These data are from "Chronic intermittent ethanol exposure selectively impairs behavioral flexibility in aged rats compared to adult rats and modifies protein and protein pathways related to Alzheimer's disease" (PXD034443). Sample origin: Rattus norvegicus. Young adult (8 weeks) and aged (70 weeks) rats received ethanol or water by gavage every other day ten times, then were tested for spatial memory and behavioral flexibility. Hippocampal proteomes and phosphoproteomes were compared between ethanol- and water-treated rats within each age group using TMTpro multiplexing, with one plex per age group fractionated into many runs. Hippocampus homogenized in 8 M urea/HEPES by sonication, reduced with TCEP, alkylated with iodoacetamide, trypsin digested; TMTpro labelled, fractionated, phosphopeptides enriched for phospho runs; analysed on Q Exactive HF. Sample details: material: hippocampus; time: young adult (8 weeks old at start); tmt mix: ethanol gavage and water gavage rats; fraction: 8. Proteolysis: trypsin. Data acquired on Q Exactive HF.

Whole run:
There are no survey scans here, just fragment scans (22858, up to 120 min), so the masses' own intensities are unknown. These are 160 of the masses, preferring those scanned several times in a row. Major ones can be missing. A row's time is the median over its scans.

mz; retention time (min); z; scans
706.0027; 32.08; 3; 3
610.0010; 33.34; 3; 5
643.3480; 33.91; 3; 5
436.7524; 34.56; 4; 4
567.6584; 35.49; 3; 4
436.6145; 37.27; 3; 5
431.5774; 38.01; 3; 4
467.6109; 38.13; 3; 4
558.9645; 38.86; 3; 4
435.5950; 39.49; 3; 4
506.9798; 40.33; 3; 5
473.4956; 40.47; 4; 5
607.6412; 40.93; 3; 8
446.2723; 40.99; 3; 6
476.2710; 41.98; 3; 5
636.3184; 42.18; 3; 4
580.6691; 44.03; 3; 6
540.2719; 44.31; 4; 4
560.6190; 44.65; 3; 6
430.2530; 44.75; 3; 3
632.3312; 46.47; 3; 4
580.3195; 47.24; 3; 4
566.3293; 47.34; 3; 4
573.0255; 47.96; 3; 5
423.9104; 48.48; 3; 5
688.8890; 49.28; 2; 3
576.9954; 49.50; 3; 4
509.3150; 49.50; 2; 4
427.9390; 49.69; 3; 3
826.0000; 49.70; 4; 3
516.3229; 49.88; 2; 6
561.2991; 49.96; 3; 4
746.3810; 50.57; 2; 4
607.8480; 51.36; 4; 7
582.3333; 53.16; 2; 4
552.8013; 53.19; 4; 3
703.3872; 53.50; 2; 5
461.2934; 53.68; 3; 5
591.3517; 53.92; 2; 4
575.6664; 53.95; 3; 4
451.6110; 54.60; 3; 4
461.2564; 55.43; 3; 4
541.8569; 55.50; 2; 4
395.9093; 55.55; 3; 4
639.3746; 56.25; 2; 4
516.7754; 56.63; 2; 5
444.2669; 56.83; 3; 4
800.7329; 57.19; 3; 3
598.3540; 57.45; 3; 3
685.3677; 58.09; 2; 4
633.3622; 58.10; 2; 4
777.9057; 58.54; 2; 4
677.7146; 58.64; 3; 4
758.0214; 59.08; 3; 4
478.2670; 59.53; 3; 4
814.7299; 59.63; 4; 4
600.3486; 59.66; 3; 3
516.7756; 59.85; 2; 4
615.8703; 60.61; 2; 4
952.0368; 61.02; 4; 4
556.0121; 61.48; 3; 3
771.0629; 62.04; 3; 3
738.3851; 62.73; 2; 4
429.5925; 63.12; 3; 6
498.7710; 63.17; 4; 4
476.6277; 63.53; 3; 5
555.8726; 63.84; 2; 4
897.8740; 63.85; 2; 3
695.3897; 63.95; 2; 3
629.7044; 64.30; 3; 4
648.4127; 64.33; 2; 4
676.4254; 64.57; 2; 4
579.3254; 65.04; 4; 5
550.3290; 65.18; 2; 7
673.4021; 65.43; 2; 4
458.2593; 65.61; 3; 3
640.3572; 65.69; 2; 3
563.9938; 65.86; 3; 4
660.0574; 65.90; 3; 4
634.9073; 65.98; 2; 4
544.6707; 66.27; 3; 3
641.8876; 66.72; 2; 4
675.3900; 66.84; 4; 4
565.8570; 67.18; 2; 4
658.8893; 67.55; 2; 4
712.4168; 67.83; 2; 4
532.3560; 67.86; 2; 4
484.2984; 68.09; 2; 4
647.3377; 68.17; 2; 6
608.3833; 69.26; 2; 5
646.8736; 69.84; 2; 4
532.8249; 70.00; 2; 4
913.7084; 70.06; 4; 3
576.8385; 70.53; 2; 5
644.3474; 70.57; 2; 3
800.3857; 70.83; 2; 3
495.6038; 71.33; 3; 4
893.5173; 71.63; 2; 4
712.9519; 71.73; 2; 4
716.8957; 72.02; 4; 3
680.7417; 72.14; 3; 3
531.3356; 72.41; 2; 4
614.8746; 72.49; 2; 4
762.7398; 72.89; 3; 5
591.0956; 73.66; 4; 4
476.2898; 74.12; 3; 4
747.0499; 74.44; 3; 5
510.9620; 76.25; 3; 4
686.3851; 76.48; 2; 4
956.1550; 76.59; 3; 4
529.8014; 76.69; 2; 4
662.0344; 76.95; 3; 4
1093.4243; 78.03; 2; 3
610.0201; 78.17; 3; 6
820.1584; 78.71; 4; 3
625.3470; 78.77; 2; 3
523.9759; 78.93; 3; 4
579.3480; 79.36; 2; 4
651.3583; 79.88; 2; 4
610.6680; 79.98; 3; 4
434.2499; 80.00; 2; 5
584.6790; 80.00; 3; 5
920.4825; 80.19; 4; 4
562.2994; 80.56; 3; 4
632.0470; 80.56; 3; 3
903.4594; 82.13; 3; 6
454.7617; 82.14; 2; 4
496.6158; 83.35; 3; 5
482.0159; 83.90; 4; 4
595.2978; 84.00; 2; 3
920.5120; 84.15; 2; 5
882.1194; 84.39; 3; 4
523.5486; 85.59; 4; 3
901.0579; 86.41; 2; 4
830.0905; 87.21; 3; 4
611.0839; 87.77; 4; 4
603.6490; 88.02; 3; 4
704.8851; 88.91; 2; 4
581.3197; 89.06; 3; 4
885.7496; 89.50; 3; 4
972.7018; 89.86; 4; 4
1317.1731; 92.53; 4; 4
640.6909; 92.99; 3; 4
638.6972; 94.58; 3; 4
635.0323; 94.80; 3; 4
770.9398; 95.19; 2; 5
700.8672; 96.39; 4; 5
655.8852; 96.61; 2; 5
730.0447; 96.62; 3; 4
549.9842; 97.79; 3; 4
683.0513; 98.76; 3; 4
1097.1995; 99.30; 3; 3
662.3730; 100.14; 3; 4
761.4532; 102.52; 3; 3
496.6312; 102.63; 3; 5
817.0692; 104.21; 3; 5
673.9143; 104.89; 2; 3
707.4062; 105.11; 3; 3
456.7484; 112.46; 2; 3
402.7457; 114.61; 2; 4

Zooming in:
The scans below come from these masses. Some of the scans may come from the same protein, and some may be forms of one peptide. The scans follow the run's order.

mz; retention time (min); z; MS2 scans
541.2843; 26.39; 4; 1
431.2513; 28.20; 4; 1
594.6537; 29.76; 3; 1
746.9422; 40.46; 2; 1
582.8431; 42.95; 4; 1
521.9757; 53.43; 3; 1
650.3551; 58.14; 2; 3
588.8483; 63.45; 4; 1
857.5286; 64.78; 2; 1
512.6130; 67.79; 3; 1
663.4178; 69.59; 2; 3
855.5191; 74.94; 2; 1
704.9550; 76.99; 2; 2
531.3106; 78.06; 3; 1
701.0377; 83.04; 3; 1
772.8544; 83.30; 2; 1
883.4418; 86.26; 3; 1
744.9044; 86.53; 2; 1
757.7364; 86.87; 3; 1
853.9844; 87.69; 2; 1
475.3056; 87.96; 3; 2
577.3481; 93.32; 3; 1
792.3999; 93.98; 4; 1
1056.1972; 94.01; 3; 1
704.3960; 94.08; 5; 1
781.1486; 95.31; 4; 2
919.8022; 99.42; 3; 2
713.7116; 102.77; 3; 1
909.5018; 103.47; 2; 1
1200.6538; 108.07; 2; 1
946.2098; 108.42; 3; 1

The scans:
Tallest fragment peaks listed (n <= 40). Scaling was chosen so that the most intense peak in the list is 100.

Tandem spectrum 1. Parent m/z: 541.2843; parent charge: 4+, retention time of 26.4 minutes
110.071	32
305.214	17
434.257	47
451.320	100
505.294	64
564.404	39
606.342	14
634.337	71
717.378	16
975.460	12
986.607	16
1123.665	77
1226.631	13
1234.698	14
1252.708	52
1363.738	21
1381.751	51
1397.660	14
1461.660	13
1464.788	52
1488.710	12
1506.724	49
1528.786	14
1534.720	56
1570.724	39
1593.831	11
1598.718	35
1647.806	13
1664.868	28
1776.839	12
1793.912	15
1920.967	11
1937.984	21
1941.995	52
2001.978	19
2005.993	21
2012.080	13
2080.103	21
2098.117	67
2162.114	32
Rank 1: [TMTpro]-EAEM[Oxidation]EEHREHIK[TMTpro] [99%]
Protein: Eukaryotic translation initiation factor 4 gamma 1 (Eif4g1, D3ZU13)
Matched peaks:
m/z 110.071: H immonium
m/z 305.214: intact tag
m/z 434.257: b1+
m/z 451.320: y1+
m/z 505.294: b2+
m/z 564.404: y2+
m/z 606.342: a3+
m/z 634.337: b3+
m/z 717.378: b4-CH4SO+
m/z 975.460: b6-CH4SO+
m/z 986.607: y5+
m/z 1123.665: y6+
m/z 1234.698: y7-H2O+
m/z 1252.708: y7+
m/z 1363.738: y8-H2O+
m/z 1381.751: y8+
m/z 1397.660: b9-CH4SO+
m/z 1461.660: b9+
m/z 1464.788: y9-CH4SO+
m/z 1528.786: y9+
m/z 1534.720: b10-CH4SO+
m/z 1570.724: a10+
m/z 1593.831: y10-CH4SO+
m/z 1598.718: b10+
m/z 1647.806: b11-CH4SO+
m/z 1664.868: y11-CH4SO+
m/z 2162.114: precursor+

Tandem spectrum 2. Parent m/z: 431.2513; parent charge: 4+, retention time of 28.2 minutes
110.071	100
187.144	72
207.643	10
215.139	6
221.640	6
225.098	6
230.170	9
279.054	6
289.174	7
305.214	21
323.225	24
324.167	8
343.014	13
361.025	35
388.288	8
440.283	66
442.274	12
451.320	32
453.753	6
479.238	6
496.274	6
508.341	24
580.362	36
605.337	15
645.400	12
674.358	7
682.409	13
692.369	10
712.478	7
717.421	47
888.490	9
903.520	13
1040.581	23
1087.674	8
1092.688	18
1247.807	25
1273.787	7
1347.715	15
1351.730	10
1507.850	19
Rank 1: [TMTpro]-TLYHSVHEK[TMTpro] [99%]
Protein: Persulfide dioxygenase ETHE1, mitochondrial (Ethe1, A6J903)
Matched peaks:
m/z 110.071: H immonium
m/z 305.214: intact tag
m/z 324.167: int(HSV)
m/z 451.320: y1+
m/z 453.753: b5++
m/z 580.362: y2+
m/z 682.409: b3+
m/z 717.421: y3+
m/z 888.490: b5-H2O+
m/z 903.520: y5+
m/z 1040.581: y6+

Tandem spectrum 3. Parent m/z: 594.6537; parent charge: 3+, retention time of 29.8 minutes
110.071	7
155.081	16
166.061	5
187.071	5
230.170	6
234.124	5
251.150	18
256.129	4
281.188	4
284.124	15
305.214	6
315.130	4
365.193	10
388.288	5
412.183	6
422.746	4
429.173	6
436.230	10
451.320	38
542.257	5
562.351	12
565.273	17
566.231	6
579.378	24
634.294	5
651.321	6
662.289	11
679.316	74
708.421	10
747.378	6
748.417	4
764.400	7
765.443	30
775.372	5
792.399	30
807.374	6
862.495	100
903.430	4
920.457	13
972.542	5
Rank 1: IHNAENIQPGEQK[TMTpro] [99%]
Protein: Eukaryotic translation initiation factor 4 gamma 1 (Eif4g1, D3ZU13)
Matched peaks:
m/z 110.071: H immonium
m/z 155.081: int(PG)
m/z 187.071: int(GE)
m/z 251.150: b2+
m/z 284.124: int(PGE)
m/z 305.214: intact tag
m/z 315.130: int(NAE)
m/z 365.193: b3+
m/z 412.183: int(QPGE)
m/z 422.746: y5-H2O++
m/z 429.173: int(NAEN)
m/z 436.230: b4+
m/z 451.320: y1+
m/z 562.351: y2-NH3+
m/z 565.273: b5+
m/z 579.378: y2+
m/z 651.321: a6+
m/z 662.289: b6-NH3+
m/z 679.316: b6+
m/z 708.421: y3+
m/z 748.417: y4-NH3+
m/z 764.400: a7+
m/z 765.443: y4+
m/z 775.372: b7-NH3+
m/z 792.399: b7+
m/z 862.495: y5+
m/z 903.430: b8-NH3+
m/z 920.457: b8+
m/z 972.542: y6-H2O+

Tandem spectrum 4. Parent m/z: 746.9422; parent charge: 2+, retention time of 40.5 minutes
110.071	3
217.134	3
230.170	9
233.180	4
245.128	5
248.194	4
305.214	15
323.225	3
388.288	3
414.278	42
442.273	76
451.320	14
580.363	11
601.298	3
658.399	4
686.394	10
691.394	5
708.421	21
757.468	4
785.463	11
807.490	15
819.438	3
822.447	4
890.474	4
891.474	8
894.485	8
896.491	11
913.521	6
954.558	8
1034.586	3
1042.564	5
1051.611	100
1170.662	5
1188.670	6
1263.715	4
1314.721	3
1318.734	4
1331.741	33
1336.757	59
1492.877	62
Rank 1: [TMTpro]-HPFVQEK[TMTpro] [99%]
Protein: Beta-adducin (Add2, Q05764)
Matched peaks:
m/z 110.071: H immonium
m/z 217.134: int(PF-CO)
m/z 245.128: int(PF)
m/z 305.214: intact tag
m/z 414.278: a1+
m/z 442.273: b1+
m/z 451.320: y1+
m/z 580.363: y2+
m/z 601.298: int(PFVQE)
m/z 658.399: a3+
m/z 686.394: b3+
m/z 691.394: y3-NH3+
m/z 708.421: y3+
m/z 757.468: a4+
m/z 785.463: b4+
m/z 807.490: y4+
m/z 896.491: b5-NH3+
m/z 913.521: b5+
m/z 954.558: y5+
m/z 1034.586: y6-NH3+
m/z 1042.564: b6+
m/z 1051.611: y6+
m/z 1492.877: precursor+

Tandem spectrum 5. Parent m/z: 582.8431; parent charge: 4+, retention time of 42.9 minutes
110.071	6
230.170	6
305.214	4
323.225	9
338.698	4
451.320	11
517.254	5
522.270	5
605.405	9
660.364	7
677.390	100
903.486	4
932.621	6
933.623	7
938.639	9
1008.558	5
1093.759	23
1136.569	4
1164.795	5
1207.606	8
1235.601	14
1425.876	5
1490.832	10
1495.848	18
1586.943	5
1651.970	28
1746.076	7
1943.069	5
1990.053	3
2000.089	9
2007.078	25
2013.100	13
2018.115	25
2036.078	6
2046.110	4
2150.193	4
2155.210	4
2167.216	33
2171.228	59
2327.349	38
Rank 1: [TMTpro]-RTDPEC[Carbamidomethyl]TAPLK[TMTpro]K[TMTpro] [90%]
Protein: Cap-specific mRNA (nucleoside-2'-O-)-methyltransferase 1 (Cmtr1, Q5U2Z5)
Matched peaks:
m/z 305.214: intact tag
m/z 451.320: y1+
m/z 660.364: b3-NH3+
m/z 677.390: b3+
m/z 903.486: b5+
m/z 1093.759: y4+
m/z 1164.795: y5+
m/z 1207.606: a8+
m/z 1235.601: b8+
m/z 1425.876: y7+
m/z 1651.970: y9+

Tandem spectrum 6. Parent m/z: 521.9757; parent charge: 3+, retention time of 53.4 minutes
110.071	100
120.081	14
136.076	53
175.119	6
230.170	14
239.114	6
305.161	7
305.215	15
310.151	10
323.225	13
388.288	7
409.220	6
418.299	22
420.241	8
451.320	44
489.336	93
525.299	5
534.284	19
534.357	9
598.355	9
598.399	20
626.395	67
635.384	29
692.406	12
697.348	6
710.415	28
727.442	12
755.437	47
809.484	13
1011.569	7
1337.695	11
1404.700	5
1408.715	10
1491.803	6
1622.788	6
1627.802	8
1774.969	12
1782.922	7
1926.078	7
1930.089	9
Rank 1: [TMTpro]-LAHEVGW[Oxidation]K[TMTpro] [75%]
Protein: Large ribosomal subunit protein uL13 (Rpl13a, P35427), if the peptide is right
Matched peaks:
m/z 110.071: H immonium
m/z 305.215: intact tag
m/z 418.299: b1+
m/z 451.320: y1+
m/z 489.336: b2+
m/z 598.399: a3+
m/z 626.395: b3+
m/z 635.384: y2-H2O+
m/z 692.406: y3-H2O+
m/z 710.415: y3+
m/z 727.442: a4+
m/z 755.437: b4+
m/z 809.484: y4+

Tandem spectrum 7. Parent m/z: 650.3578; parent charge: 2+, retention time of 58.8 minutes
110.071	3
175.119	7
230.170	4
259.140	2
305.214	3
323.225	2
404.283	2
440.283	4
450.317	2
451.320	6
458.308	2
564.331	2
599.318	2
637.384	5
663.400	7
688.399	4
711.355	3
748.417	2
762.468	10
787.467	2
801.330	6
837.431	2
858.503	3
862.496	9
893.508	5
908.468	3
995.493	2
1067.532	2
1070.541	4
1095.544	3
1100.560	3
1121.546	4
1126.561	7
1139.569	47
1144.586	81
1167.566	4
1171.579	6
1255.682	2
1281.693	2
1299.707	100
Rank 1: [TMTpro]-SATVVMMTR [90%]
Protein: Receptor-type tyrosine-protein phosphatase S (Ptprs, Q64605)
Matched peaks:
m/z 175.119: y1+
m/z 259.140: y2-NH3+
m/z 305.214: intact tag
m/z 564.331: b3+
m/z 663.400: b4+
m/z 762.468: b5+
m/z 837.431: y7+
m/z 893.508: b6+
m/z 908.468: y8+
m/z 1299.707: precursor+

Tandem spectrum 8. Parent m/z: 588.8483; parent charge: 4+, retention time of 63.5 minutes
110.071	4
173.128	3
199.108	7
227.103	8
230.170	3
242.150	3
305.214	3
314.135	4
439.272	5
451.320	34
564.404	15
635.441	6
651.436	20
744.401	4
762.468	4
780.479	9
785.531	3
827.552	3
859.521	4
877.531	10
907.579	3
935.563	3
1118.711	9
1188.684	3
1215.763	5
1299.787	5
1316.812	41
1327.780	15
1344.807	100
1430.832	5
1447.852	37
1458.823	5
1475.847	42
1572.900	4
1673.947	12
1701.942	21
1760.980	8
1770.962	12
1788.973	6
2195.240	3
Rank 1: [TMTpro]-RLPRPPPPEMPESLK[TMTpro] [99%]
Protein: Solute carrier family 25 member 3 (Slc25a3, P16036)
Matched peaks:
m/z 199.108: int(PE-CO)
m/z 227.103: int(PE)
m/z 305.214: intact tag
m/z 314.135: int(PES)
m/z 439.272: y5++
m/z 451.320: y1+
m/z 564.404: y2+
m/z 651.436: y3+
m/z 762.468: y4-H2O+
m/z 780.479: y4+
m/z 827.552: b4+
m/z 859.521: y5-H2O+
m/z 877.531: y5+
m/z 907.579: b5-NH3+
m/z 1118.711: b7+
m/z 1215.763: b8+
m/z 1316.812: a9+
m/z 1327.780: b9-NH3+
m/z 1344.807: b9+
m/z 1447.852: a10+
m/z 1458.823: b10-NH3+
m/z 1475.847: b10+
m/z 1572.900: b11+
m/z 1673.947: a12+
m/z 1701.942: b12+
m/z 1760.980: y13-H2O+
m/z 1770.962: b13-H2O+
m/z 1788.973: b13+

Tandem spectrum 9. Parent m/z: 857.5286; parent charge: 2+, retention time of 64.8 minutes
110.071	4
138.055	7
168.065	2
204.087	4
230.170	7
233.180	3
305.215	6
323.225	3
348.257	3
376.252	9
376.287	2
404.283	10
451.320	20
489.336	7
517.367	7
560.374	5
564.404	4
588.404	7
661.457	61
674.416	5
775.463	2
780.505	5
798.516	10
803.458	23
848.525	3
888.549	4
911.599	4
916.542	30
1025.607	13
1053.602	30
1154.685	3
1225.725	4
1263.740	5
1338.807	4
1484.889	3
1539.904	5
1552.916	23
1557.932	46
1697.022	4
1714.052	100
Rank 1: [TMTpro]-ALANELHPIK[TMTpro] [99%]
Protein: Apical junction component 1 homolog (Ajm1, D3ZTF0)
Matched peaks:
m/z 110.071: H immonium
m/z 305.215: intact tag
m/z 348.257: a1+
m/z 376.252: b1+
m/z 451.320: y1+
m/z 489.336: b2+
m/z 560.374: b3+
m/z 564.404: y2+
m/z 661.457: y3+
m/z 674.416: b4+
m/z 775.463: a5+
m/z 780.505: y4-H2O+
m/z 798.516: y4+
m/z 803.458: b5+
m/z 848.525: precursor-H2O++
m/z 888.549: a6+
m/z 911.599: y5+
m/z 916.542: b6+
m/z 1025.607: a7+
m/z 1053.602: b7+
m/z 1154.685: y7+
m/z 1225.725: y8+
m/z 1263.740: b9+
m/z 1338.807: y9+
m/z 1714.052: precursor+

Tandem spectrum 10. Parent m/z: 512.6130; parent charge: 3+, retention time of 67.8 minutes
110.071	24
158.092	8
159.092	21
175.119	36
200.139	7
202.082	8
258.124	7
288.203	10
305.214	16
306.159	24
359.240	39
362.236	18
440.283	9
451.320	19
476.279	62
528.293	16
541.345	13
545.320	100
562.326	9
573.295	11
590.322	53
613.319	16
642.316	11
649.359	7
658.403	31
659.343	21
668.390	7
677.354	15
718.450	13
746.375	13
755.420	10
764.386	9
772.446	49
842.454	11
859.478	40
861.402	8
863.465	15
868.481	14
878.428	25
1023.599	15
Rank 1: [TMTpro]-GNNSSNIWALR [99%]
Protein: Beta-adducin (Add2, Q05764)
Matched peaks:
m/z 158.092: y1-NH3+
m/z 159.092: W immonium
m/z 175.119: y1+
m/z 202.082: int(NS)
m/z 258.124: int(WA)
m/z 288.203: y2+
m/z 305.214: intact tag
m/z 359.240: y3+
m/z 362.236: b1+
m/z 476.279: b2+
m/z 528.293: y4-NH3+
m/z 545.320: y4+
m/z 562.326: a3+
m/z 573.295: b3-NH3+
m/z 590.322: b3+
m/z 649.359: a4+
m/z 658.403: y5+
m/z 659.343: b4-H2O+
m/z 677.354: b4+
m/z 746.375: b5-H2O+
m/z 755.420: y6-NH3+
m/z 764.386: b5+
m/z 772.446: y6+
m/z 842.454: y7-NH3+
m/z 859.478: y7+
m/z 861.402: b6-NH3+
m/z 878.428: b6+

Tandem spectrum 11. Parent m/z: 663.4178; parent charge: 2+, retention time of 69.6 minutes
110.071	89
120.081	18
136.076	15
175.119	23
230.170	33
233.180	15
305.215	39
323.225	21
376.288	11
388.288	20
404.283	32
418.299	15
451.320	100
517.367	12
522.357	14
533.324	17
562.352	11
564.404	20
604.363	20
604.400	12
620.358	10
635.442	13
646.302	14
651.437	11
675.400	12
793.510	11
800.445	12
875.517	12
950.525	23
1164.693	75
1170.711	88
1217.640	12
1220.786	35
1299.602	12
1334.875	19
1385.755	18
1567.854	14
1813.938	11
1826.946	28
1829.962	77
Rank 1: [TMTpro]-LDAASLK[TMTpro] [99%]
Protein: Pre-mRNA-splicing factor ATP-dependent RNA helicase DHX16 (Dhx16, A0A9K3Y7B8)
Matched peaks:
m/z 305.215: intact tag
m/z 418.299: b1+
m/z 451.320: y1+
m/z 533.324: b2+
m/z 564.404: y2+
m/z 604.363: b3+
m/z 651.437: y3+
m/z 675.400: b4+
m/z 793.510: y5+
m/z 875.517: b6+

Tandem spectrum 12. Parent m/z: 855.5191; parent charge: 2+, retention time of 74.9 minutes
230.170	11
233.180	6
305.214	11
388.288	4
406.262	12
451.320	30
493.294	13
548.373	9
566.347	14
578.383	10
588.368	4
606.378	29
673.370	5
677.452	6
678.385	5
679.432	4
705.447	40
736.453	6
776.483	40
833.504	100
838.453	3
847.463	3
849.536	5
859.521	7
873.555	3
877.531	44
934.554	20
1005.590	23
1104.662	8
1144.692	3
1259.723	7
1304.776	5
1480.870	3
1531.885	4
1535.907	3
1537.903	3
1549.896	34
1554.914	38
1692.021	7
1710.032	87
Rank 1: [TMTpro]-TSLVATPGIDK[TMTpro] [99%]
Protein: HID1 domain containing (Hid1, D4A0C3)
Matched peaks:
m/z 305.214: intact tag
m/z 406.262: b1+
m/z 451.320: y1+
m/z 493.294: b2+
m/z 566.347: y2+
m/z 578.383: a3+
m/z 588.368: b3-H2O+
m/z 606.378: b3+
m/z 677.452: a4+
m/z 679.432: y3+
m/z 705.447: b4+
m/z 736.453: y4+
m/z 776.483: b5+
m/z 833.504: y5+
m/z 849.536: a6+
m/z 859.521: b6-H2O+
m/z 877.531: b6+
m/z 934.554: y6+
m/z 1005.590: y7+
m/z 1104.662: y8+
m/z 1144.692: b9+
m/z 1259.723: b10+
m/z 1304.776: y10+
m/z 1710.032: precursor+

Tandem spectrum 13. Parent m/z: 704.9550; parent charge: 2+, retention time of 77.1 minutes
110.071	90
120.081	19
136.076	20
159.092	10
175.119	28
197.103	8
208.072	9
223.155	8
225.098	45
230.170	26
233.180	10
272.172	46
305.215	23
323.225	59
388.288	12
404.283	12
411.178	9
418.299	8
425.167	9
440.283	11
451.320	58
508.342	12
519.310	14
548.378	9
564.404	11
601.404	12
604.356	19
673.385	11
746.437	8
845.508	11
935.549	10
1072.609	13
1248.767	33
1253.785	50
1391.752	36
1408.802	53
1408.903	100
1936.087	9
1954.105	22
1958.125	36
Rank 1: [TMTpro]-VDVQVLK[TMTpro] [90%]
Protein: Eukaryotic translation initiation factor 4 gamma 1 (Eif4g1, D3ZU13)
Matched peaks:
m/z 305.215: intact tag
m/z 404.283: b1+
m/z 451.320: y1+
m/z 519.310: b2+
m/z 564.404: y2+
m/z 746.437: b4+
m/z 845.508: b5+
m/z 1408.903: precursor+

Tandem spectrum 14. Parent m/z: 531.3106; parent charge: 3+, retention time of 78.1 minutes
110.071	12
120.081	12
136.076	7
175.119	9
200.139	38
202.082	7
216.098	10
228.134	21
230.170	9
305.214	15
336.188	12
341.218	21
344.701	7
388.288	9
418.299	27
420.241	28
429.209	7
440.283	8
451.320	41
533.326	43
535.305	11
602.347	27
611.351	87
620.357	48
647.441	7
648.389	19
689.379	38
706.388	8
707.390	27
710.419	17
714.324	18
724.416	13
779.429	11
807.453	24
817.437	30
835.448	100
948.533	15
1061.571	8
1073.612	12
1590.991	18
Rank 1: NILINSNLVC[Carbamidomethyl]K[TMTpro] [99%]
Protein: Ephrin type-A receptor 5 (Epha5, P54757) (or a close relative)
Matched peaks:
m/z 200.139: a2+
m/z 228.134: b2+
m/z 305.214: intact tag
m/z 341.218: b3+
m/z 429.209: int(INSN)
m/z 451.320: y1+
m/z 611.351: y2+
m/z 710.419: y3+

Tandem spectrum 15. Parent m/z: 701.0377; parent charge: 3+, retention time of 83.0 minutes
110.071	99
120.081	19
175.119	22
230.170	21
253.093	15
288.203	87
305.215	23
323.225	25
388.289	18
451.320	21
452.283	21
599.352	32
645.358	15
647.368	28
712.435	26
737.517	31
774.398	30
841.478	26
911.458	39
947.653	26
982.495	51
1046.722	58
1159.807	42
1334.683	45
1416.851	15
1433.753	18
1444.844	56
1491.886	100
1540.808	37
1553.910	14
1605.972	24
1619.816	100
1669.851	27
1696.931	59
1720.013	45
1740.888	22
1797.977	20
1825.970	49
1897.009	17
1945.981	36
Rank 1: [TMTpro]-FFLENGK[TMTpro]HDEAW [98%]
Protein: Synaptic vesicle glycoprotein 2A (Sv2a, Q02563)
Matched peaks:
m/z 110.071: H immonium
m/z 120.081: F immonium
m/z 305.215: intact tag
m/z 452.283: b1+
m/z 599.352: b2+
m/z 712.435: b3+
m/z 841.478: b4+
m/z 1416.851: a7+
m/z 1444.844: b7+
m/z 1696.931: b9+
m/z 1797.977: a10+
m/z 1825.970: b10+
m/z 1897.009: b11+

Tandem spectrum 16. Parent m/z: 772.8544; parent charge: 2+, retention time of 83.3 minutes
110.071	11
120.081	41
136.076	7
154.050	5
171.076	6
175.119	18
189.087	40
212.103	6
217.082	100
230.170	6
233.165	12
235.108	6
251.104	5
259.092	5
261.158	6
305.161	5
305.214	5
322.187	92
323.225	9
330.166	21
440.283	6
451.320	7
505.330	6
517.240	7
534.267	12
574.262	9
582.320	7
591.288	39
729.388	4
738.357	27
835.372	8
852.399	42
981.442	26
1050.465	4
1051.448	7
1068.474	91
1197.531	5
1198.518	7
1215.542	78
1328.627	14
Rank 1: SEIFSENFGPDFR [99%]
Protein: Solute carrier family 12 member 2 (Slc12a2, E9PTX9)
Matched peaks:
m/z 120.081: F immonium
m/z 175.119: y1+
m/z 189.087: a2+
m/z 217.082: b2+
m/z 233.165: int(IF-CO)
m/z 235.108: int(FS)
m/z 261.158: int(IF)
m/z 305.161: y2-NH3+
m/z 322.187: y2+
m/z 330.166: b3+
m/z 517.240: y4-NH3+
m/z 534.267: y4+
m/z 574.262: y5-NH3+
m/z 591.288: y5+
m/z 738.357: y6+
m/z 835.372: y7-NH3+
m/z 852.399: y7+
m/z 981.442: y8+
m/z 1050.465: y9-H2O+
m/z 1051.448: y9-NH3+
m/z 1068.474: y9+
m/z 1197.531: y10-H2O+
m/z 1198.518: y10-NH3+
m/z 1215.542: y10+
m/z 1328.627: y11+

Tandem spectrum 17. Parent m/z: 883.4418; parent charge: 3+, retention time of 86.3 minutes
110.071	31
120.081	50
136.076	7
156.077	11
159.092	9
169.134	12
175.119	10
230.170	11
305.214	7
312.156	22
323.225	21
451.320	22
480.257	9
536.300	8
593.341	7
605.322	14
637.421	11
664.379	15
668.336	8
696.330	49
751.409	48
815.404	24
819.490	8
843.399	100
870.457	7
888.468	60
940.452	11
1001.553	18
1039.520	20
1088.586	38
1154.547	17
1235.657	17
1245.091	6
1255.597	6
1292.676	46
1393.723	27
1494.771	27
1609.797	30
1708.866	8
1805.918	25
Rank 1: [TMTpro]-GSSC[Carbamidomethyl]FPVDTTGFSLHSAIYAAR [99%]
Protein: Beta-adducin (Add2, Q05764)
Matched peaks:
m/z 110.071: H immonium
m/z 120.081: F immonium
m/z 136.076: Y immonium
m/z 175.119: y1+
m/z 305.214: intact tag
m/z 312.156: int(PVD)
m/z 480.257: y4+
m/z 536.300: b3+
m/z 593.341: y5+
m/z 664.379: y6+
m/z 668.336: a4+
m/z 696.330: b4+
m/z 751.409: y7+
m/z 815.404: a5+
m/z 843.399: b5+
m/z 870.457: y8-H2O+
m/z 888.468: y8+
m/z 940.452: b6+
m/z 1001.553: y9+
m/z 1039.520: b7+
m/z 1088.586: y10+
m/z 1154.547: b8+
m/z 1235.657: y11+
m/z 1255.597: b9+
m/z 1292.676: y12+
m/z 1393.723: y13+
m/z 1494.771: y14+
m/z 1609.797: y15+
m/z 1708.866: y16+
m/z 1805.918: y17+

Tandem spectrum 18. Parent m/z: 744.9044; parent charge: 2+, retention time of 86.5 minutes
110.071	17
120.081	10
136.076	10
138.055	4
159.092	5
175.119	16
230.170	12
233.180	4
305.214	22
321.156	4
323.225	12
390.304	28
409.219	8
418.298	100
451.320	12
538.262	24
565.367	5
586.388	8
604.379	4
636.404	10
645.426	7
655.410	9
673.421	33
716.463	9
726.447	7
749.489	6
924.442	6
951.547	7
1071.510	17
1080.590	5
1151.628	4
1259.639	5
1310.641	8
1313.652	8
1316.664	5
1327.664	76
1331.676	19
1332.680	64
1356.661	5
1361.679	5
Rank 1: [TMTpro]-IFALSDEAYR [99%]
Protein: Unconventional myosin-Ib (Myo1b, Q05096)
Matched peaks:
m/z 120.081: F immonium
m/z 136.076: Y immonium
m/z 175.119: y1+
m/z 305.214: intact tag
m/z 321.156: y2-NH3+
m/z 390.304: a1+
m/z 409.219: y3+
m/z 418.298: b1+
m/z 538.262: y4+
m/z 565.367: b2+
m/z 636.404: b3+
m/z 749.489: b4+
m/z 924.442: y8+
m/z 951.547: b6+
m/z 1071.510: y9+
m/z 1080.590: b7+
m/z 1151.628: b8+

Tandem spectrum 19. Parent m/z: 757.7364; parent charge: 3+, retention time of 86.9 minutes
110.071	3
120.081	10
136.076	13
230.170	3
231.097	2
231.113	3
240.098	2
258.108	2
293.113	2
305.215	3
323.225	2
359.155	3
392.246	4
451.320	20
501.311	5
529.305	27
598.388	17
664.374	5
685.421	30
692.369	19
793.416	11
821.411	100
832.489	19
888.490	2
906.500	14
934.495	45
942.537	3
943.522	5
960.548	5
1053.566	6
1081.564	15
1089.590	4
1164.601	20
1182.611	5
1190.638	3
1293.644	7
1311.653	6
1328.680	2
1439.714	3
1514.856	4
Rank 1: [TMTpro]-SHYEIFTEQFSFK[TMTpro] [99%]
Protein: Ketimine reductase mu-crystallin (Crym, Q9QYU4)
Matched peaks:
m/z 110.071: H immonium
m/z 120.081: F immonium
m/z 136.076: Y immonium
m/z 231.097: int(TE)
m/z 240.098: int(EQ-H2O)
m/z 258.108: int(EQ)
m/z 293.113: int(YE)
m/z 305.215: intact tag
m/z 359.155: int(TEQ)
m/z 392.246: b1+
m/z 451.320: y1+
m/z 501.311: a2+
m/z 529.305: b2+
m/z 598.388: y2+
m/z 664.374: a3+
m/z 685.421: y3+
m/z 692.369: b3+
m/z 793.416: a4+
m/z 821.411: b4+
m/z 832.489: y4+
m/z 906.500: a5+
m/z 934.495: b5+
m/z 942.537: y5-H2O+
m/z 943.522: y5-NH3+
m/z 960.548: y5+
m/z 1053.566: a6+
m/z 1081.564: b6+
m/z 1089.590: y6+
m/z 1164.601: b7-H2O+
m/z 1182.611: b7+
m/z 1190.638: y7+
m/z 1293.644: b8-H2O+
m/z 1311.653: b8+
m/z 1439.714: b9+

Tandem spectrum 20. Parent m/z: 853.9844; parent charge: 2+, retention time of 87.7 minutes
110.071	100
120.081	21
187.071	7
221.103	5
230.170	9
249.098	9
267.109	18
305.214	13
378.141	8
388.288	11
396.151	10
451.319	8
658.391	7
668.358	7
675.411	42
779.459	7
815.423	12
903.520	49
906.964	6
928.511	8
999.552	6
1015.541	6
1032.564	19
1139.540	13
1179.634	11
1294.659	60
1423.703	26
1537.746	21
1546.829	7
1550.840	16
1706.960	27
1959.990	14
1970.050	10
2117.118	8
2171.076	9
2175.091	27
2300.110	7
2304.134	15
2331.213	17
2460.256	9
Rank 1: [TMTpro]-FSEFLAQEK[TMTpro] [80%]
Protein: Synaptic vesicle glycoprotein 2A (Sv2a, Q02563), if the peptide is right
Matched peaks:
m/z 120.081: F immonium
m/z 305.214: intact tag
m/z 451.319: y1+
m/z 668.358: b3+
m/z 779.459: y4+
m/z 815.423: b4+
m/z 928.511: b5+
m/z 999.552: b6+
m/z 1706.960: precursor+

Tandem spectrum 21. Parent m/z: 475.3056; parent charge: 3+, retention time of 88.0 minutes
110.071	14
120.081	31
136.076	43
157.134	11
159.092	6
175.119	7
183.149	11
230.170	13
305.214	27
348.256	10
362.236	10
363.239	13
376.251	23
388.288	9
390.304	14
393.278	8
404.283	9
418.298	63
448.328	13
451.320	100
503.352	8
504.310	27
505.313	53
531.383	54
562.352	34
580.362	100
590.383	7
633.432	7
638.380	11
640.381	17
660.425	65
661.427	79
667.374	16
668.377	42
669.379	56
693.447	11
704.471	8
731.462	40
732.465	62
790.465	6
Rank 1: [TMTpro]-LLEALEK[TMTpro] [95%]; or [TMTpro]-LLEAIEK[TMTpro] [5%]
The sequence fits with Ile and with Leu.
Protein: Receptor-type tyrosine-protein phosphatase S (Ptprs, Q64605) (or a close relative)
Matched peaks for the first candidate:
m/z 305.214: intact tag
m/z 390.304: a1+
m/z 418.298: b1+
m/z 451.320: y1+
m/z 531.383: b2+
m/z 562.352: y2-H2O+
m/z 580.362: y2+
m/z 660.425: b3+
m/z 693.447: y3+
m/z 731.462: b4+

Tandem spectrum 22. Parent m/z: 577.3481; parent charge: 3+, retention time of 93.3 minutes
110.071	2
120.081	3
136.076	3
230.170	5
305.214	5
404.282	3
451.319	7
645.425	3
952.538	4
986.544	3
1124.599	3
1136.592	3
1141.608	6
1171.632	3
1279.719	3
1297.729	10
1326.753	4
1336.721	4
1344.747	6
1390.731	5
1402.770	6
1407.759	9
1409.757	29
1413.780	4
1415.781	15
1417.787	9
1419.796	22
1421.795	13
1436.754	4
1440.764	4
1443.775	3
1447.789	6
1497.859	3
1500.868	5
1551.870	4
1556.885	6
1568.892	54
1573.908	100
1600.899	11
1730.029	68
Rank 1: unknown

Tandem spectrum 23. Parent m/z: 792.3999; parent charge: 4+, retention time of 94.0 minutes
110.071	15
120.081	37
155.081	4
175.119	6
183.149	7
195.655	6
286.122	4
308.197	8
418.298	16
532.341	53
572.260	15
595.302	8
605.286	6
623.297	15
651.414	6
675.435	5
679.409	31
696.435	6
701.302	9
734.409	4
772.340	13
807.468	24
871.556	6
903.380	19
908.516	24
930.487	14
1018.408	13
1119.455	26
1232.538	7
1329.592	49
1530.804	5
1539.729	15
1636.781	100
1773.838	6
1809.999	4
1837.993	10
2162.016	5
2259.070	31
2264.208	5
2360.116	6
Rank 1: [TMTpro]-INFQTPGMLSHPPIPITDMAEHMER [99%]
Protein: Receptor-type tyrosine-protein phosphatase S (Ptprs, Q64605)
Matched peaks:
m/z 110.071: H immonium
m/z 120.081: F immonium
m/z 155.081: int(PG)
m/z 175.119: y1+
m/z 286.122: int(PGM)
m/z 308.197: int(PPI)
m/z 418.298: b1+
m/z 532.341: b2+
m/z 572.260: y4+
m/z 623.297: int(PGMLSH)
m/z 651.414: a3+
m/z 679.409: b3+
m/z 701.302: y5+
m/z 772.340: y6+
m/z 807.468: b4+
m/z 903.380: y7+
m/z 908.516: b5+
m/z 1018.408: y8+
m/z 1119.455: y9+
m/z 1232.538: y10+
m/z 1329.592: y11+
m/z 1530.804: b11+
m/z 1539.729: y13+
m/z 1636.781: y14+
m/z 1773.838: y15+
m/z 1809.999: a14+
m/z 1837.993: b14+
m/z 2162.016: y19+
m/z 2259.070: y20+
m/z 2264.208: b18+
m/z 2360.116: y21+

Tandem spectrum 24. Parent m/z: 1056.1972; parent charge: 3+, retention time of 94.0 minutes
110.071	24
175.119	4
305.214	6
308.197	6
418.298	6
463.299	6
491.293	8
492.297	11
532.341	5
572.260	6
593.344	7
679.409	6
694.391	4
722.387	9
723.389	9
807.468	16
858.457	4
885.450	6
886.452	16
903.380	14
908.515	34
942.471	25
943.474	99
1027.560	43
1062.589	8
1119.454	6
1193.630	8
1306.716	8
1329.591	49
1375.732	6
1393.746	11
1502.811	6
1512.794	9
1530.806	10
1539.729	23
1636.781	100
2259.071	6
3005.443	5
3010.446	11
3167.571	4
Same neutral mass as scan 23, in a different charge state and at about the same time. Shared peaks include scan 23's y1+, y4+, y7+, y9+, y11+, y13+, y14+ and y20+.
Rank 1: [TMTpro]-INFQTPGMLSHPPIPITDMAEHMER [99%]
Protein: Receptor-type tyrosine-protein phosphatase S (Ptprs, Q64605)
Matched peaks:
m/z 110.071: H immonium
m/z 175.119: y1+
m/z 305.214: intact tag
m/z 308.197: int(PPI)
m/z 418.298: b1+
m/z 532.341: b2+
m/z 572.260: y4+
m/z 679.409: b3+
m/z 807.468: b4+
m/z 903.380: y7+
m/z 908.515: b5+
m/z 1062.589: b7+
m/z 1119.454: y9+
m/z 1193.630: b8+
m/z 1306.716: b9+
m/z 1329.591: y11+
m/z 1375.732: b10-H2O+
m/z 1393.746: b10+
m/z 1502.811: a11+
m/z 1512.794: b11-H2O+
m/z 1530.806: b11+
m/z 1539.729: y13+
m/z 1636.781: y14+
m/z 2259.071: y20+

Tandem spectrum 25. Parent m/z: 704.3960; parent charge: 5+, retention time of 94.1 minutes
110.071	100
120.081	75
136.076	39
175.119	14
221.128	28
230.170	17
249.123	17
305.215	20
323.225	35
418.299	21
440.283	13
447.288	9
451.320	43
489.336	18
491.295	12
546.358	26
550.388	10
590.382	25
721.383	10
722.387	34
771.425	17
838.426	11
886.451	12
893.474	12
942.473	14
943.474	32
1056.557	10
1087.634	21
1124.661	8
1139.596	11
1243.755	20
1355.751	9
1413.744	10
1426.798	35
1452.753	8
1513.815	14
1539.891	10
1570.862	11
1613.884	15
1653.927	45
Rank 1: unidentified

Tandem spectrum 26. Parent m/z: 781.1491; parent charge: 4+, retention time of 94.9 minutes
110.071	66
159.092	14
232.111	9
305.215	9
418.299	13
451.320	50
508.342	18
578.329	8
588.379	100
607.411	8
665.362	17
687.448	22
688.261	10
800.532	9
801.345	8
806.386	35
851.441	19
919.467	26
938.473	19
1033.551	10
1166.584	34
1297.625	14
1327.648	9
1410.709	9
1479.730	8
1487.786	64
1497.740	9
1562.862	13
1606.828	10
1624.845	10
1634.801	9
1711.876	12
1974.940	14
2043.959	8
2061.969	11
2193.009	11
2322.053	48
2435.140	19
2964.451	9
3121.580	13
Rank 1: [TMTpro]-IC[Carbamidomethyl]SWSLDMLSHPQDSMELVHK[TMTpro] [99%]
Protein: Cytoplasmic dynein 1 intermediate chain 2 (Dync1i2, Q62871)
Matched peaks:
m/z 110.071: H immonium
m/z 159.092: W immonium
m/z 305.215: intact tag
m/z 418.299: b1+
m/z 451.320: y1+
m/z 578.329: b2+
m/z 588.379: y2+
m/z 665.362: b3+
m/z 687.448: y3+
m/z 688.261: int(PQDSME)
m/z 800.532: y4+
m/z 851.441: b4+
m/z 938.473: b5+
m/z 1033.551: b6-H2O+
m/z 1166.584: b7+
m/z 1297.625: b8+
m/z 1410.709: b9+
m/z 1479.730: b10-H2O+
m/z 1487.786: y10+
m/z 1497.740: b10+
m/z 1606.828: y11-H2O+
m/z 1624.845: y11+
m/z 1634.801: b11+
m/z 1711.876: y12+
m/z 1974.940: b14+
m/z 2043.959: b15-H2O+
m/z 2061.969: b15+
m/z 2193.009: b16+
m/z 2322.053: b17+
m/z 2435.140: b18+
m/z 3121.580: precursor+

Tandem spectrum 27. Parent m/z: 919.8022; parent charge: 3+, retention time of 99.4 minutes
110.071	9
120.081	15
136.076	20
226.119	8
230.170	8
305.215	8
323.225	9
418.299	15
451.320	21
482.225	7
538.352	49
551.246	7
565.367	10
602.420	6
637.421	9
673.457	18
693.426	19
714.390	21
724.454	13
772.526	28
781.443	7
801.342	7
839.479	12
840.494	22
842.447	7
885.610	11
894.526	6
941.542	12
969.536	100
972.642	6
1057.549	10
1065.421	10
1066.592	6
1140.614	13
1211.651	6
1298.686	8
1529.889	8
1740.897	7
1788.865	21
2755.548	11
Rank 1: [TMTpro]-LFQFEPPGTESYSMDSVSK[TMTpro] [99%]
Protein: N-acyl-aromatic-L-amino acid amidohydrolase (carboxylate-forming) (Acy3, Q5M876)
Matched peaks:
m/z 120.081: F immonium
m/z 136.076: Y immonium
m/z 305.215: intact tag
m/z 418.299: b1+
m/z 451.320: y1+
m/z 482.225: int(PPGTE)
m/z 538.352: y2+
m/z 565.367: b2+
m/z 637.421: y3+
m/z 693.426: b3+
m/z 724.454: y4+
m/z 839.479: y5+
m/z 840.494: b4+
m/z 941.542: a5+
m/z 969.536: b5+
m/z 1057.549: y7+
m/z 1066.592: b6+
m/z 1788.865: y14+

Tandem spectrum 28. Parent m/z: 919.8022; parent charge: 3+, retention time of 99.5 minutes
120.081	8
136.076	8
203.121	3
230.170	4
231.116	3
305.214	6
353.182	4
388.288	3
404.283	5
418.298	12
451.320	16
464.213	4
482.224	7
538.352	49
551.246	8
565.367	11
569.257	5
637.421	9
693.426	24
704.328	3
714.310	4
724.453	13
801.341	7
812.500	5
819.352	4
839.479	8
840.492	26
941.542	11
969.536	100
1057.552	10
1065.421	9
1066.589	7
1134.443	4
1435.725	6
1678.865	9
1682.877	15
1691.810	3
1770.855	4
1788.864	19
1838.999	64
The same precursor as scan 27 and at about the same time. Recurring here: that scan's b6+, y1+, y2+, y3+, y4+, y5+, y7+ and y14+.
Rank 1: [TMTpro]-LFQFEPPGTESYSMDSVSK[TMTpro] [99%]
Protein: N-acyl-aromatic-L-amino acid amidohydrolase (carboxylate-forming) (Acy3, Q5M876)
Matched peaks:
m/z 120.081: F immonium
m/z 136.076: Y immonium
m/z 305.214: intact tag
m/z 353.182: int(PPGT)
m/z 418.298: b1+
m/z 451.320: y1+
m/z 482.224: int(PPGTE)
m/z 538.352: y2+
m/z 565.367: b2+
m/z 569.257: int(PPGTES)
m/z 637.421: y3+
m/z 693.426: b3+
m/z 724.453: y4+
m/z 812.500: a4+
m/z 839.479: y5+
m/z 840.492: b4+
m/z 941.542: a5+
m/z 969.536: b5+
m/z 1057.552: y7+
m/z 1066.589: b6+
m/z 1691.810: y13+
m/z 1770.855: b13-NH3+
m/z 1788.864: y14+

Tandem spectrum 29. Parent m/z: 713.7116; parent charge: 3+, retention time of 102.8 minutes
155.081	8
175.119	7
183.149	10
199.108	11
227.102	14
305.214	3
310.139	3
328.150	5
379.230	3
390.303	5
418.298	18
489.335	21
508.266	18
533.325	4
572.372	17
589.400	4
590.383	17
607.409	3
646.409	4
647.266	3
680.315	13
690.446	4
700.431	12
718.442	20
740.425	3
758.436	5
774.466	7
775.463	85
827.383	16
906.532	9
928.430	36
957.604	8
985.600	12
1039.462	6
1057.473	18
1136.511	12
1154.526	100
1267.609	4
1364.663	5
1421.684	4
Rank 1: [TMTpro]-IATQGPLPETFGDFWR [99%]
Protein: Receptor-type tyrosine-protein phosphatase S (Ptprs, Q64605)
Matched peaks:
m/z 155.081: int(GP)
m/z 175.119: y1+
m/z 199.108: int(PE-CO)
m/z 227.102: int(PE)
m/z 305.214: intact tag
m/z 310.139: int(PET-H2O)
m/z 328.150: int(PET)
m/z 390.303: a1+
m/z 418.298: b1+
m/z 489.335: b2+
m/z 508.266: y3+
m/z 572.372: b3-H2O+
m/z 590.383: b3+
m/z 647.266: int(PETFGD)
m/z 680.315: y5+
m/z 690.446: a4+
m/z 700.431: b4-H2O+
m/z 718.442: b4+
m/z 758.436: b5-NH3+
m/z 775.463: b5+
m/z 827.383: y6+
m/z 928.430: y7+
m/z 957.604: a7+
m/z 985.600: b7+
m/z 1039.462: y8-H2O+
m/z 1057.473: y8+
m/z 1136.511: y9-H2O+
m/z 1154.526: y9+
m/z 1267.609: y10+
m/z 1364.663: y11+
m/z 1421.684: y12+

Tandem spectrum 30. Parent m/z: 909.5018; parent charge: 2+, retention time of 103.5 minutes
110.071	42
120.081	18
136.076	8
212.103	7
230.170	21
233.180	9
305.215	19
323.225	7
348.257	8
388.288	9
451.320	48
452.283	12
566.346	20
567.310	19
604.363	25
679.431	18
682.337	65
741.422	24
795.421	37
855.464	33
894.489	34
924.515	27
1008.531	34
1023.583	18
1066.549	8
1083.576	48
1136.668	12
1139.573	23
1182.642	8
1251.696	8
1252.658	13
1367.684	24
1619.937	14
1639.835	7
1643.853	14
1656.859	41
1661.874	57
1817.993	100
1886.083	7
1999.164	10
Rank 1: [TMTpro]-FDDIVNMLDK[TMTpro] [99%]
Protein: Ephrin type-A receptor 5 (Epha5, P54757)
Matched peaks:
m/z 120.081: F immonium
m/z 305.215: intact tag
m/z 451.320: y1+
m/z 452.283: b1+
m/z 566.346: y2+
m/z 567.310: b2+
m/z 679.431: y3+
m/z 682.337: b3+
m/z 795.421: b4+
m/z 894.489: b5+
m/z 924.515: y5+
m/z 1008.531: b6+
m/z 1023.583: y6+
m/z 1136.668: y7+
m/z 1139.573: b7+
m/z 1251.696: y8+
m/z 1252.658: b8+
m/z 1367.684: b9+
m/z 1817.993: precursor+

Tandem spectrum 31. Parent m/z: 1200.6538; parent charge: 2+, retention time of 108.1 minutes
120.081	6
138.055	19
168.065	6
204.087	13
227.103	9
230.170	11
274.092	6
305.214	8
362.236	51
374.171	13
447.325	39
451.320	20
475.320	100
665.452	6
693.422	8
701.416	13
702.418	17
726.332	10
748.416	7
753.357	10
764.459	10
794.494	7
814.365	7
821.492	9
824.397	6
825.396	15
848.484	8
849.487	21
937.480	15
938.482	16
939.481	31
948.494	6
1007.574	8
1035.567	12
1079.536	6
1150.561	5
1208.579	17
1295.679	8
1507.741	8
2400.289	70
Rank 1: [TMTpro]-GTGLDEAMEWLVETLK[TMTpro] [99%]
Protein: ADP-ribosylation factor-like protein 1 (Arl1, P61212)
Matched peaks:
m/z 305.214: intact tag
m/z 362.236: b1+
m/z 451.320: y1+
m/z 665.452: y3+
m/z 748.416: b5+
m/z 794.494: y4+
m/z 948.494: b7+
m/z 1079.536: b8+
m/z 1208.579: b9+
m/z 1507.741: b11+
m/z 2400.289: precursor+

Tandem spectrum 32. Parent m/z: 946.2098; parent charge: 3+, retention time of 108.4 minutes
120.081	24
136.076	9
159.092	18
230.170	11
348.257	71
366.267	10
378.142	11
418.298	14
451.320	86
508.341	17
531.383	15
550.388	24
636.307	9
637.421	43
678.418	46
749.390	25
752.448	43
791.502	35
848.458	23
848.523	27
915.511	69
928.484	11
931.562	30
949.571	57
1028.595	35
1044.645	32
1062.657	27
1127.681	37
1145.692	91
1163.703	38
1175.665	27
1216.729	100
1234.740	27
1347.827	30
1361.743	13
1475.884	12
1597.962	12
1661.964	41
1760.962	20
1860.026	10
Rank 1: [TMTpro]-IIM[Oxidation]IGTLTALQWFIYDSVK[TMTpro] [99%]
Protein: Solute carrier family 25 member 3 (Slc25a3, P16036)
Matched peaks:
m/z 120.081: F immonium
m/z 136.076: Y immonium
m/z 159.092: W immonium
m/z 418.298: b1+
m/z 451.320: y1+
m/z 531.383: b2+
m/z 550.388: y2+
m/z 637.421: y3+
m/z 678.418: b3+
m/z 752.448: y4+
m/z 791.502: b4+
m/z 848.523: b5+
m/z 915.511: y5+
m/z 931.562: b6-H2O+
m/z 949.571: b6+
m/z 1028.595: y6+
m/z 1044.645: b7-H2O+
m/z 1062.657: b7+
m/z 1145.692: b8-H2O+
m/z 1163.703: b8+
m/z 1175.665: y7+
m/z 1216.729: b9-H2O+
m/z 1234.740: b9+
m/z 1347.827: b10+
m/z 1361.743: y8+
m/z 1475.884: b11+
m/z 1597.962: b12-CH4SO+
m/z 1661.964: b12+

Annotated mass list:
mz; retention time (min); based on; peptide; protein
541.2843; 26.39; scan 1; [TMTpro]-EAEM[Oxidation]EEHREHIK[TMTpro]; Eif4g1
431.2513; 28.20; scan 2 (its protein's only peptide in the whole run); [TMTpro]-TLYHSVHEK[TMTpro]; Ethe1 (rests on one peptide)
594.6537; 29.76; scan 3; IHNAENIQPGEQK[TMTpro]; Eif4g1
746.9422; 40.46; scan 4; [TMTpro]-HPFVQEK[TMTpro]; Add2
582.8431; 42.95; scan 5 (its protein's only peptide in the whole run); [TMTpro]-RTDPEC[Carbamidomethyl]TAPLK[TMTpro]K[TMTpro]; Cmtr1 (rests on one peptide)
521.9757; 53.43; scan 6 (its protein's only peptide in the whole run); [TMTpro]-LAHEVGW[Oxidation]K[TMTpro] (uncertain); Rpl13a, if the peptide is right (rests on one peptide)
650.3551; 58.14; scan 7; [TMTpro]-SATVVMMTR; Ptprs
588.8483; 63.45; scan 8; [TMTpro]-RLPRPPPPEMPESLK[TMTpro]; Slc25a3
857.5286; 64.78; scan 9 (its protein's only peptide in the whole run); [TMTpro]-ALANELHPIK[TMTpro]; Ajm1 (rests on one peptide)
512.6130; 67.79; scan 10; [TMTpro]-GNNSSNIWALR; Add2
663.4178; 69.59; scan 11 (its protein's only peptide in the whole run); [TMTpro]-LDAASLK[TMTpro]; Dhx16 (rests on one peptide)
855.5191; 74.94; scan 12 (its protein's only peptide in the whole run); [TMTpro]-TSLVATPGIDK[TMTpro]; Hid1 (rests on one peptide)
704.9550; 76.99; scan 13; [TMTpro]-VDVQVLK[TMTpro]; Eif4g1
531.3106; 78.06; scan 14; NILINSNLVC[Carbamidomethyl]K[TMTpro]; Epha5 (or a close relative)
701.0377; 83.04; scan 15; [TMTpro]-FFLENGK[TMTpro]HDEAW; Sv2a
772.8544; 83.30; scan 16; SEIFSENFGPDFR; Slc12a2
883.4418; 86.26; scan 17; [TMTpro]-GSSC[Carbamidomethyl]FPVDTTGFSLHSAIYAAR; Add2
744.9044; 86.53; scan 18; [TMTpro]-IFALSDEAYR; Myo1b
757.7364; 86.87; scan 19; [TMTpro]-SHYEIFTEQFSFK[TMTpro]; Crym
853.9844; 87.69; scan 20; [TMTpro]-FSEFLAQEK[TMTpro] (uncertain); Sv2a, if the peptide is right
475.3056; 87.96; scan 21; [TMTpro]-LLEALEK[TMTpro]; Ptprs (or a close relative)
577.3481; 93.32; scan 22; no label; -
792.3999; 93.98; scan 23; [TMTpro]-INFQTPGMLSHPPIPITDMAEHMER; Ptprs
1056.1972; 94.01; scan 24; [TMTpro]-INFQTPGMLSHPPIPITDMAEHMER; Ptprs
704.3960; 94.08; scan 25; no label; -
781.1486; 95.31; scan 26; [TMTpro]-IC[Carbamidomethyl]SWSLDMLSHPQDSMELVHK[TMTpro]; Dync1i2
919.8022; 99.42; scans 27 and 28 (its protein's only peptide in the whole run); [TMTpro]-LFQFEPPGTESYSMDSVSK[TMTpro]; Acy3 (rests on one peptide)
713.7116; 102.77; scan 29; [TMTpro]-IATQGPLPETFGDFWR; Ptprs
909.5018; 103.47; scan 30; [TMTpro]-FDDIVNMLDK[TMTpro]; Epha5
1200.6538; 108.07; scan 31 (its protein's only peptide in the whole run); [TMTpro]-GTGLDEAMEWLVETLK[TMTpro]; Arl1 (rests on one peptide)
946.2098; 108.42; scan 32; [TMTpro]-IIM[Oxidation]IGTLTALQWFIYDSVK[TMTpro]; Slc25a3

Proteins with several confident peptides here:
- Scans 1, 3 and 13: 3 peptides of Eukaryotic translation initiation factor 4 gamma 1 (Eif4g1, D3ZU13). These scans cover residues 583-595, 1011-1022 and 1498-1504 of its 1599 residues.
- Scans 4, 10 and 17: 3 peptides of Beta-adducin (Add2, Q05764). These scans cover residues 78-88, 198-219 and 385-391 of its 725 residues.
- Scans 7, 21, 23, 24 and 29: 4 peptides of Receptor-type tyrosine-protein phosphatase S (Ptprs, Q64605). These scans cover residues 669-675, 1319-1343, 1421-1436 and 1443-1451 of its 1907 residues. 1 of the peptides could also come from a close relative.
- Scans 8 and 32: 2 peptides of Solute carrier family 25 member 3 (Slc25a3, P16036). These scans cover residues 313-331 and 335-349 of its 356 residues.
- Scans 14 and 30: 2 peptides of Ephrin type-A receptor 5 (Epha5, P54757). These scans cover residues 807-817 and 927-936 of its 1005 residues. 1 of the peptides could also come from a close relative.